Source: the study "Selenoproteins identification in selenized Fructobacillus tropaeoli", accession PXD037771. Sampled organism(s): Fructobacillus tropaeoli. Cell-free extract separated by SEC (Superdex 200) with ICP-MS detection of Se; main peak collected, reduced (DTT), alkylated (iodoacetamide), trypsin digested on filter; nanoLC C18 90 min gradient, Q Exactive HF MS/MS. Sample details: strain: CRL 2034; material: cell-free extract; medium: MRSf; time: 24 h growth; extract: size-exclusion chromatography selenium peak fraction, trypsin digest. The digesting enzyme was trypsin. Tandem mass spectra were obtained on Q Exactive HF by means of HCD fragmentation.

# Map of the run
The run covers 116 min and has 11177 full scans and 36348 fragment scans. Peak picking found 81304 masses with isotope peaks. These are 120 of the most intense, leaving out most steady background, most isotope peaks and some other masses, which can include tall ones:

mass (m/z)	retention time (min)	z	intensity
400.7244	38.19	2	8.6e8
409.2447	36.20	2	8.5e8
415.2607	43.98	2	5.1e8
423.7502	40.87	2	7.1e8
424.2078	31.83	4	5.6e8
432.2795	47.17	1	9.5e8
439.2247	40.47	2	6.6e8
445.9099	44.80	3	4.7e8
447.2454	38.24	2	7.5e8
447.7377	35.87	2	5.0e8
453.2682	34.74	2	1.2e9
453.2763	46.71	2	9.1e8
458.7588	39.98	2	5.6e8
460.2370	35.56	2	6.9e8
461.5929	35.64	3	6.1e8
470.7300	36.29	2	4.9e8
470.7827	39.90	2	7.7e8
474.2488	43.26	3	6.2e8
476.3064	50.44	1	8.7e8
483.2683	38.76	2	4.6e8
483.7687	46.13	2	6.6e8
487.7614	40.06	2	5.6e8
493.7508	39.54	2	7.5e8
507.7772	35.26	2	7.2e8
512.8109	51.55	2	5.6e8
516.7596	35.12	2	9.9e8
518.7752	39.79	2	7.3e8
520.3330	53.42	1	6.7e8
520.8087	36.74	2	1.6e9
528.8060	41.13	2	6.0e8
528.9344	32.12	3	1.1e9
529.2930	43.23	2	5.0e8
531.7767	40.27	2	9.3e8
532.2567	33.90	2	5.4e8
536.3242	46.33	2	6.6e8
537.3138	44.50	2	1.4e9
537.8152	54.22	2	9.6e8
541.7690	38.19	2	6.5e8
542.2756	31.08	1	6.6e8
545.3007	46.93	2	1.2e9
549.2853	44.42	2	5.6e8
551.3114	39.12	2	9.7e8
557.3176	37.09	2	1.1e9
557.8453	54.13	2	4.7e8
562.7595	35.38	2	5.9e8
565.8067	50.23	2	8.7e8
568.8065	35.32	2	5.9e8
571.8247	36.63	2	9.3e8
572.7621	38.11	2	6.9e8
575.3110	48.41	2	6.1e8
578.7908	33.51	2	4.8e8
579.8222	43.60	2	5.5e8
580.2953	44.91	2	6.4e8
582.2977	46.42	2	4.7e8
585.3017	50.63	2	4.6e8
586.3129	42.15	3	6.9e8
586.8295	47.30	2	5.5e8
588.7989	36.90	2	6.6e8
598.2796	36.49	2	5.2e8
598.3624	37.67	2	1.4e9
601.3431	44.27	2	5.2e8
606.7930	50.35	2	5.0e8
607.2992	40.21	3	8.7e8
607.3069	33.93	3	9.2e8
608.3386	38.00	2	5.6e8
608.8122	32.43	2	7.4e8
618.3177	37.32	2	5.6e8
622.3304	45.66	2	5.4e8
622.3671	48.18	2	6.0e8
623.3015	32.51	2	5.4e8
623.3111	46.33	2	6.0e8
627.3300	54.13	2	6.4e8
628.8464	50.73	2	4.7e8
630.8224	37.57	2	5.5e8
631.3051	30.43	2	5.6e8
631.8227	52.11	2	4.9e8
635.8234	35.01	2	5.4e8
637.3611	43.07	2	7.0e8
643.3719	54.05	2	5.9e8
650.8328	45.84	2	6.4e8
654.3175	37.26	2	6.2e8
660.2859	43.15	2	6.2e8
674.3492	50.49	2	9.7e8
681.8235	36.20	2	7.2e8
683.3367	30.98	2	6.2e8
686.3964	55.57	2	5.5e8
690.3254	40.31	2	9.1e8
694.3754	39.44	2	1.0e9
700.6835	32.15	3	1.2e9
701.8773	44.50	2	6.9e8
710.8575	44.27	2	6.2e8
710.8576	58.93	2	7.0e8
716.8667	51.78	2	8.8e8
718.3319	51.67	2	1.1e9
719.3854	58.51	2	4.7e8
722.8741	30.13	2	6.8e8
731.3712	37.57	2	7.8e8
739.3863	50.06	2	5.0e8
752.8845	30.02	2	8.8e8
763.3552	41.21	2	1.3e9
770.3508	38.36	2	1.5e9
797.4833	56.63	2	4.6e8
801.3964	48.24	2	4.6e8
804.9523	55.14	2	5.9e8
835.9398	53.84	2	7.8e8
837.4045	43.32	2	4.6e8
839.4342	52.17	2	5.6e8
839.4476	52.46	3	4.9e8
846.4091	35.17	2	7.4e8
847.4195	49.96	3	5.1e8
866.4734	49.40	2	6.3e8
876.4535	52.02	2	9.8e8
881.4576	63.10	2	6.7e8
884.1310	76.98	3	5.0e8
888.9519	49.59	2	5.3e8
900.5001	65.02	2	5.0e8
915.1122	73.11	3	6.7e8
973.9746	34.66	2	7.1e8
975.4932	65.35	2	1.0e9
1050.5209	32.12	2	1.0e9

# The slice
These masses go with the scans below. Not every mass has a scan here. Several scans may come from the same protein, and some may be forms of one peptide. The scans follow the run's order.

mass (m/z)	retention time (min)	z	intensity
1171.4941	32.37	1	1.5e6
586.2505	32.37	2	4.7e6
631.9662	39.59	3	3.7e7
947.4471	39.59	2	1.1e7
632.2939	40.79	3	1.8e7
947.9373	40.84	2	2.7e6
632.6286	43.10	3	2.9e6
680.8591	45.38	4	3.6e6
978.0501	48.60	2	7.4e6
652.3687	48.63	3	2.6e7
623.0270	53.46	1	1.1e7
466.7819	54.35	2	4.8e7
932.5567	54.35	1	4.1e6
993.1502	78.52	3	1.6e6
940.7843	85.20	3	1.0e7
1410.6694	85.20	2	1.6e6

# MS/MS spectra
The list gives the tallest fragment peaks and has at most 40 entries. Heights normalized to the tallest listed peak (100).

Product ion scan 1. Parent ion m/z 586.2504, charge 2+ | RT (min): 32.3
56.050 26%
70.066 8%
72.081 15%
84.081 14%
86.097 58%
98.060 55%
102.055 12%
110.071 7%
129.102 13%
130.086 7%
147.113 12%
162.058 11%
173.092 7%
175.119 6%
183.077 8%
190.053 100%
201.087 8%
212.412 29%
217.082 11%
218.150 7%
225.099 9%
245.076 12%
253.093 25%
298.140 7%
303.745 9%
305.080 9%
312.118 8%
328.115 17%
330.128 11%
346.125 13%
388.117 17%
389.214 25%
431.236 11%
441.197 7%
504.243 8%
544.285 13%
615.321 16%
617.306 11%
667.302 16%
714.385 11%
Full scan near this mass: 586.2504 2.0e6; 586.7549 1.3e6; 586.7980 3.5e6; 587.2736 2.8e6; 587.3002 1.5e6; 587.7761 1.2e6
Peaks accounted for: 72.081 imm(V), 84.081 imm(K-NH3), 129.102 y1-H2O, 130.086 y1-NH3, 147.113 y1, 162.058 a1, 190.053 b1, 218.150 y2, 305.080 b2, 388.117 b3-H2O, 389.214 y4, 441.197 b4-CH4SO, 504.243 y5, 667.302 y6
Leading candidate: (ac)-M(ox)DTVYDGNAK (0.99)
Protein: TM2 domain (FTRO_0032020, A0A3F3HAE8)

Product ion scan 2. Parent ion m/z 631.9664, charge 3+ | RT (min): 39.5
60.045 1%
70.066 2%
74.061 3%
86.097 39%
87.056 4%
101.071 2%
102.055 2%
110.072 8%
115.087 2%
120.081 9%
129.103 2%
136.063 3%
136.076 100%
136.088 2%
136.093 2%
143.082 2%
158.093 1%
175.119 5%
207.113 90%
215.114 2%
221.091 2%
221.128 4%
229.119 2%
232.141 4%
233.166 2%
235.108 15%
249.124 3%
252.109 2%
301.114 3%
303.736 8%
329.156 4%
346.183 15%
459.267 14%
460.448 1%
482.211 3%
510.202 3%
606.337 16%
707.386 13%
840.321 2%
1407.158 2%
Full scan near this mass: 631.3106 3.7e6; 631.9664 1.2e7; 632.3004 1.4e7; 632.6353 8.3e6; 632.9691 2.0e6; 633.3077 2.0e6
Peaks accounted for: 60.045 imm(S), 74.061 imm(T), 86.097 imm(L/I), 87.056 imm(N), 102.055 imm(E), 110.072 imm(H), 120.081 imm(F), 136.076 imm(Y), 158.093 y1-NH3, 175.119 y1, 207.113 a2, 215.114 y2-NH3, 221.091 YG internal, 221.128 TF-CO internal, 232.141 y2, 235.108 b2, 249.124 TF internal, 252.109 NH internal, 329.156 y3-NH3, 346.183 y3, 459.267 y4, 606.337 y5, 707.386 y6
Leading candidate: AYGSNNHSNELTFINGR (0.90)
Protein: TM2 domain (FTRO_0032020, A0A3F3HAE8)

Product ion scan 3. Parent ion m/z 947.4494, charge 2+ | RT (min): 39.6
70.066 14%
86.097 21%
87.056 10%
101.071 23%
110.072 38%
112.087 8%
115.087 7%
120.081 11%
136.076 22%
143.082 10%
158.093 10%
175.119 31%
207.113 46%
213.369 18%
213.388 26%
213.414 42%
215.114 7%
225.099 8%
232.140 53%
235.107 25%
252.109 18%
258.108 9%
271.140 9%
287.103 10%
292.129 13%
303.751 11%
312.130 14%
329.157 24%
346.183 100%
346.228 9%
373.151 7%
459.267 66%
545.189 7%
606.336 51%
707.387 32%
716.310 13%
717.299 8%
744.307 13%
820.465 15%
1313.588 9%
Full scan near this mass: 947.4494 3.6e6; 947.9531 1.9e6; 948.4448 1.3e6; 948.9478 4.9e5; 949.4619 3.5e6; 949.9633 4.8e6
The same neutral mass as scan 2, at another charge and at about the same time. Recurring here: scan 2's b2, y1, y2, y3, y4, y5 and y6.
Peaks accounted for: 86.097 imm(L/I), 87.056 imm(N), 110.072 imm(H), 112.087 imm(R-NH3), 120.081 imm(F), 136.076 imm(Y), 158.093 y1-NH3, 175.119 y1, 207.113 a2, 215.114 y2-NH3, 225.099 HS internal, 232.140 y2, 235.107 b2, 252.109 NH internal, 292.129 b3, 329.157 y3-NH3, 346.183 y3, 459.267 y4, 606.336 y5, 707.387 y6, 716.310 a7, 744.307 b7, 820.465 y7
Leading candidate: AYGSNNHSNELTFINGR (0.99)
Protein: TM2 domain (FTRO_0032020, A0A3F3HAE8)

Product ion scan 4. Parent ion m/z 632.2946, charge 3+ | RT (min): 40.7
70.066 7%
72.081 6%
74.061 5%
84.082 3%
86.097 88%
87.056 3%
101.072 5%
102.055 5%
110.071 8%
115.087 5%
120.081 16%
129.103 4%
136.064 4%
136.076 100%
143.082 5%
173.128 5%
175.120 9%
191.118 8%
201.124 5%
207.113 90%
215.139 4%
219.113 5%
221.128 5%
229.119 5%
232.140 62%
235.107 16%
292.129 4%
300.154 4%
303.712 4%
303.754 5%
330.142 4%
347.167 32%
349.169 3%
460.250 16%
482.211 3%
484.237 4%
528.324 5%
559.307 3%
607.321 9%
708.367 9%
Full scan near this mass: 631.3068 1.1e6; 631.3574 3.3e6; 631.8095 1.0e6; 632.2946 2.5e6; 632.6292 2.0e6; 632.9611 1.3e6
Against scan 3, this peptide measures about 0.98 Da heavier. Shared peaks include that scan's b2, b3, y1 and y2. Shifted by that mass: scan 3's y3 to 347.167, y4 to 460.250, y5 to 607.321, y6 to 708.367.
Peaks accounted for: 74.061 imm(T), 86.097 imm(L/I), 87.056 imm(N), 102.055 imm(E), 110.071 imm(H), 120.081 imm(F), 136.076 imm(Y), 175.120 y1, 201.124 IN(deam)-CO internal, 207.113 a2, 215.139 LT internal, 229.119 IN(deam) internal, 232.140 y2, 235.107 b2, 292.129 b3, 330.142 y3-NH3, 347.167 y3, 460.250 y4, 607.321 y5, 708.367 y6
Leading candidate: AYGSNNHSNELTFIN(deam)GR (0.99)
Protein: TM2 domain (FTRO_0032020, A0A3F3HAE8)

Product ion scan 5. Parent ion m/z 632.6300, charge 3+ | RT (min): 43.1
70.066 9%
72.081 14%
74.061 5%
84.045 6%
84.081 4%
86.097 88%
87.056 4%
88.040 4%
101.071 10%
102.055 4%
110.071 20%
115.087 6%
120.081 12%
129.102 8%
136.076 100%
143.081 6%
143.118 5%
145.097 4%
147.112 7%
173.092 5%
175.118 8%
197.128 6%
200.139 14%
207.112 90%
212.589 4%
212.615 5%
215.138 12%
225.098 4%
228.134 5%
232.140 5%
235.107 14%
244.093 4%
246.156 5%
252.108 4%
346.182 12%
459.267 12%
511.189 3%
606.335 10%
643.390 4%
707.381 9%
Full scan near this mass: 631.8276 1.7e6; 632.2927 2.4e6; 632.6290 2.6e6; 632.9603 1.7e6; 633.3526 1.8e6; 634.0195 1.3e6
Peaks accounted for: 74.061 imm(T), 84.045 imm(E-H2O), 86.097 imm(L/I), 87.056 imm(N), 102.055 imm(E), 110.071 imm(H), 120.081 imm(F), 136.076 imm(Y), 175.118 y1, 197.128 LT-H2O internal, 200.139 IN-CO internal, 207.112 a2, 215.138 LT internal, 225.098 HS internal, 228.134 IN internal, 232.140 y2, 235.107 b2, 244.093 NE internal, 346.182 y3, 459.267 y4, 606.335 y5, 707.381 y6
Leading candidate: AYGSNN(deam)HSNELTFINGR via the M+1 peak (0.25); alternatively AYGSN(deam)NHSNELTFINGR via the M+1 peak (0.25); alternatively AYGSNNHSN(deam)ELTFINGR via the M+1 peak (0.25)
Protein: TM2 domain (FTRO_0032020, A0A3F3HAE8), if the peptide is right

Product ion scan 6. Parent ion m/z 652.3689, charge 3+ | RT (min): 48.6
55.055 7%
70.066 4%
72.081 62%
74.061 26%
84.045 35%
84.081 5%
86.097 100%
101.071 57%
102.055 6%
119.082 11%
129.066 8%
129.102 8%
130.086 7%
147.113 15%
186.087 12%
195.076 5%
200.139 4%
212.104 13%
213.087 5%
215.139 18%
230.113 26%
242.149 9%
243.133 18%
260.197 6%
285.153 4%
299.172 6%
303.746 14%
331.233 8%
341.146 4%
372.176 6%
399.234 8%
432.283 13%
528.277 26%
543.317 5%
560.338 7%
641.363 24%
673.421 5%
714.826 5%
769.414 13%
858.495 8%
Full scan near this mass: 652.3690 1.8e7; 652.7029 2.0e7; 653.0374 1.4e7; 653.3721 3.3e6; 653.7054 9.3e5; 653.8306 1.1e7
Peaks accounted for: 72.081 imm(V), 74.061 y1++, 84.045 imm(E-H2O), 84.081 imm(K-NH3), 86.097 imm(L/I), 101.071 imm(Q), 102.055 imm(E), 129.102 y1-H2O, 130.086 y1-NH3, 147.113 y1, 186.087 GQ internal, 212.104 QT-H2O internal, 215.139 IE-CO internal, 230.113 QT internal, 242.149 LQ internal, 243.133 IE internal, 260.197 y2, 285.153 QVG internal, 299.172 GQL internal, 331.233 y3, 372.176 IEE internal, 399.234 b3, 432.283 y4, 528.277 b4, 543.317 y10++, 560.338 y5, 641.363 b5, 673.421 y6, 769.414 b6, 858.495 y8
Leading candidate: RIEELQTQVGQLQTALK (0.99)
Protein: Interacts with FtsZ and MinD (DivIVA) (R53137_KAKDMLNK_00544, A0ABM9MRQ7)

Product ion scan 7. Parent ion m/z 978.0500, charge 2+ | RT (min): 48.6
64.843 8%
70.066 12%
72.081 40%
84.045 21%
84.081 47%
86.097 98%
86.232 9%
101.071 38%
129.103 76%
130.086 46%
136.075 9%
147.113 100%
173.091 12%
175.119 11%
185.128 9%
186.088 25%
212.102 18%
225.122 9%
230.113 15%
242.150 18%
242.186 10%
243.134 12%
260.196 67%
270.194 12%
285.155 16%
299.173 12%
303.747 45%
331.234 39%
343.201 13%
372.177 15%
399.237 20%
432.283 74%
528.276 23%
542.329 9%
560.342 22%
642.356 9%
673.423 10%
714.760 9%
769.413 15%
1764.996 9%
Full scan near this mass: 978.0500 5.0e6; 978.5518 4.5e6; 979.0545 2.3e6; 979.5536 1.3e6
Same neutral mass as scan 6, at another charge and at about the same time. Recurring here: that scan's b4, b6, y1, y2, y3, y4, y5 and y6.
Peaks accounted for: 72.081 imm(V), 84.045 imm(E-H2O), 84.081 imm(K-NH3), 86.097 imm(L/I), 101.071 imm(Q), 129.103 y1-H2O, 130.086 y1-NH3, 147.113 y1, 173.091 TA internal, 185.128 AL internal, 186.088 GQ internal, 212.102 QT-H2O internal, 225.122 IE-H2O internal, 230.113 QT internal, 242.150 LQ internal, 242.186 y2-H2O, 243.134 IE internal, 260.196 y2, 270.194 b2, 285.155 QVG internal, 299.173 GQL internal, 331.234 y3, 372.177 IEE internal, 399.237 b3, 432.283 y4, 528.276 b4, 542.329 y5-H2O, 560.342 y5, 673.423 y6, 769.413 b6
Leading candidate: RIEELQTQVGQLQTALK (0.99)
Protein: Interacts with FtsZ and MinD (DivIVA) (R53137_KAKDMLNK_00544, A0ABM9MRQ7)

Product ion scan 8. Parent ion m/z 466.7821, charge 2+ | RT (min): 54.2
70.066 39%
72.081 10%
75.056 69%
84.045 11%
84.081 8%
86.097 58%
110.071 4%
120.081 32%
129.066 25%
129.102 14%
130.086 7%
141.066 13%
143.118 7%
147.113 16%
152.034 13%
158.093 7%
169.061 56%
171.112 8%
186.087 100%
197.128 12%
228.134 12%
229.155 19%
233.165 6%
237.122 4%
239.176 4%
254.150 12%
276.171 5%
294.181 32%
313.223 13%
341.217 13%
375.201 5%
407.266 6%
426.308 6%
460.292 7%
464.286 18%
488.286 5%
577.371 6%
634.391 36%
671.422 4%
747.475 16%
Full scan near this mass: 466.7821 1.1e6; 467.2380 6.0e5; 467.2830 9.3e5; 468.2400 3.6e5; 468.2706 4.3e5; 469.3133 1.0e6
Peaks accounted for: 84.045 imm(Q-NH3), 84.081 imm(K-NH3), 86.097 imm(L/I), 120.081 imm(F), 129.102 y1-H2O, 130.086 y1-NH3, 143.118 IG-CO internal, 147.113 y1, 158.093 a2, 169.061 b2-NH3, 171.112 IG internal, 186.087 b2, 228.134 GLG internal, 276.171 y2-H2O, 294.181 y2, 341.217 IGLG internal, 407.266 y3, 464.286 y4, 577.371 y5, 634.391 y6, 747.475 y7
Leading candidate: GQIGLGLFK (0.90); alternatively GQIGLGIFK (0.05)
Leucine and isoleucine cannot be told apart here.
Protein: TM2 domain (FTRO_0032020, A0A3F3HAE8)

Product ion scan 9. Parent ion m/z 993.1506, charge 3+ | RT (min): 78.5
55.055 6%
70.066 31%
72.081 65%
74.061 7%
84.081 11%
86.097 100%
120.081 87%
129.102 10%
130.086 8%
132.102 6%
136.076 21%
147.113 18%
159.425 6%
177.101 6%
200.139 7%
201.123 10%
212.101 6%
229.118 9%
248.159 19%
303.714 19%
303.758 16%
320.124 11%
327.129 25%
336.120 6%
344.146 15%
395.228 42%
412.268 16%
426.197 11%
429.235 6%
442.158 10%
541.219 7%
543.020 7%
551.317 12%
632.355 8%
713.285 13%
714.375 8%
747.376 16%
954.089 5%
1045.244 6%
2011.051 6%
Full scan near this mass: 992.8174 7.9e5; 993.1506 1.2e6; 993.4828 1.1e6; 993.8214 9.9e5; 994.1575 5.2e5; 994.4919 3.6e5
Peaks accounted for: 70.066 imm(P), 72.081 imm(V), 74.061 y1++, 84.081 imm(K-NH3), 86.097 imm(L/I), 120.081 b2-NH3++, 129.102 y1-H2O, 130.086 y1-NH3, 136.076 imm(Y), 147.113 y1, 201.123 IS internal, 212.101 PN internal, 229.118 LD internal, 248.159 y2, 320.124 DGF internal, 327.129 DPN internal, 336.120 GYD internal, 344.146 LDD internal, 395.228 y3, 412.268 b4, 426.197 PNDV internal, 429.235 DIIS internal, 442.158 DPND internal, 551.317 y5, 632.355 b6, 714.375 y6, 747.376 b7
Leading candidate: RVGVGYDPNDVDGFLDDIISDYGVFTK via the M+1 peak (0.90)
Protein: Interacts with FtsZ and MinD (DivIVA) (R53137_KAKDMLNK_00544, A0ABM9MRQ7)

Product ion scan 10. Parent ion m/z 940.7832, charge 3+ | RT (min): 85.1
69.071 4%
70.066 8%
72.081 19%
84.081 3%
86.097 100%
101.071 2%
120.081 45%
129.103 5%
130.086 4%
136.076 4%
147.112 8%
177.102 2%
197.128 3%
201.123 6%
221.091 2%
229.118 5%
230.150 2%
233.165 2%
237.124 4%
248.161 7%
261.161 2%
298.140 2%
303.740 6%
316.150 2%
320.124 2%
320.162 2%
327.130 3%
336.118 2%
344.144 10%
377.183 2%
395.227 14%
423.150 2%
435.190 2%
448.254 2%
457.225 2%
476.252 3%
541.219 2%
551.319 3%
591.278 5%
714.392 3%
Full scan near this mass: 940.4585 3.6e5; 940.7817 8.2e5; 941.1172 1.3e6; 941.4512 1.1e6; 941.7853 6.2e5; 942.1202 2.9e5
Peaks accounted for: 70.066 imm(P), 72.081 imm(V), 84.081 imm(K-NH3), 86.097 imm(L/I), 120.081 imm(F), 129.103 a2, 130.086 y1-NH3, 136.076 imm(Y), 147.112 y1, 201.123 IS internal, 221.091 GY internal, 229.118 LD internal, 230.150 y2-H2O, 233.165 FL-CO internal, 248.161 y2, 261.161 FL internal, 298.140 ISD-H2O internal, 316.150 ISD internal, 320.124 DGF internal, 320.162 VGY internal, 327.130 DPN internal, 336.118 GYD internal, 344.144 LDD internal, 377.183 GVGY internal, 395.227 y3, 423.150 SDYG internal, 435.190 VGYD internal, 448.254 a5, 476.252 b5, 551.319 y5, 591.278 b6, 714.392 y6
Leading candidate: VGVGYDPNDVDGFLDDIISDYGVFTK (0.90)
Protein: Interacts with FtsZ and MinD (DivIVA) (R53137_KAKDMLNK_00544, A0ABM9MRQ7)

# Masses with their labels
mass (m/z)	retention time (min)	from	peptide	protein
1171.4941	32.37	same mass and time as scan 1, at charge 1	(ac)-M(ox)DTVYDGNAK	TM2 domain (A0A3F3HAE8)
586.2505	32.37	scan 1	(ac)-M(ox)DTVYDGNAK	TM2 domain (A0A3F3HAE8)
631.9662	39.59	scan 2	AYGSNNHSNELTFINGR	TM2 domain (A0A3F3HAE8)
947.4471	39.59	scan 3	AYGSNNHSNELTFINGR	TM2 domain (A0A3F3HAE8)
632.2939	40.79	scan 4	AYGSNNHSNELTFIN(deam)GR	TM2 domain (A0A3F3HAE8)
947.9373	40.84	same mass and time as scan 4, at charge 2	AYGSNNHSNELTFIN(deam)GR	TM2 domain (A0A3F3HAE8)
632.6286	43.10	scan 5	AYGSNN(deam)HSNELTFINGR via the M+1 peak (only a guess)	TM2 domain (A0A3F3HAE8), if the peptide is right
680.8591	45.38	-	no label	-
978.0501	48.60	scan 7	RIEELQTQVGQLQTALK	Interacts with FtsZ and MinD (DivIVA) (A0ABM9MRQ7)
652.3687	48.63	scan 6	RIEELQTQVGQLQTALK	Interacts with FtsZ and MinD (DivIVA) (A0ABM9MRQ7)
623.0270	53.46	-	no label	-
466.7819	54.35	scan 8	GQIGLGLFK	TM2 domain (A0A3F3HAE8)
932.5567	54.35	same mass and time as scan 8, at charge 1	GQIGLGLFK	TM2 domain (A0A3F3HAE8)
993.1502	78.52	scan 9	RVGVGYDPNDVDGFLDDIISDYGVFTK via the M+1 peak	Interacts with FtsZ and MinD (DivIVA) (A0ABM9MRQ7)
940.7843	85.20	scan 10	VGVGYDPNDVDGFLDDIISDYGVFTK	Interacts with FtsZ and MinD (DivIVA) (A0ABM9MRQ7)
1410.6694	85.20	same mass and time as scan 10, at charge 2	VGVGYDPNDVDGFLDDIISDYGVFTK	Interacts with FtsZ and MinD (DivIVA) (A0ABM9MRQ7)

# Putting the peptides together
- Scans 1, 2, 3, 4 and 8: 3 peptides of TM2 domain (FTRO_0032020, A0A3F3HAE8). These scans cover residues 1-10, 38-46 and 70-86 of its 89 residues. Scan 5 may belong here too.
- Scans 6, 7, 9 and 10: 3 peptides of Interacts with FtsZ and MinD (DivIVA) (R53137_KAKDMLNK_00544, A0ABM9MRQ7). These scans cover residues 20-63 of its 127 residues.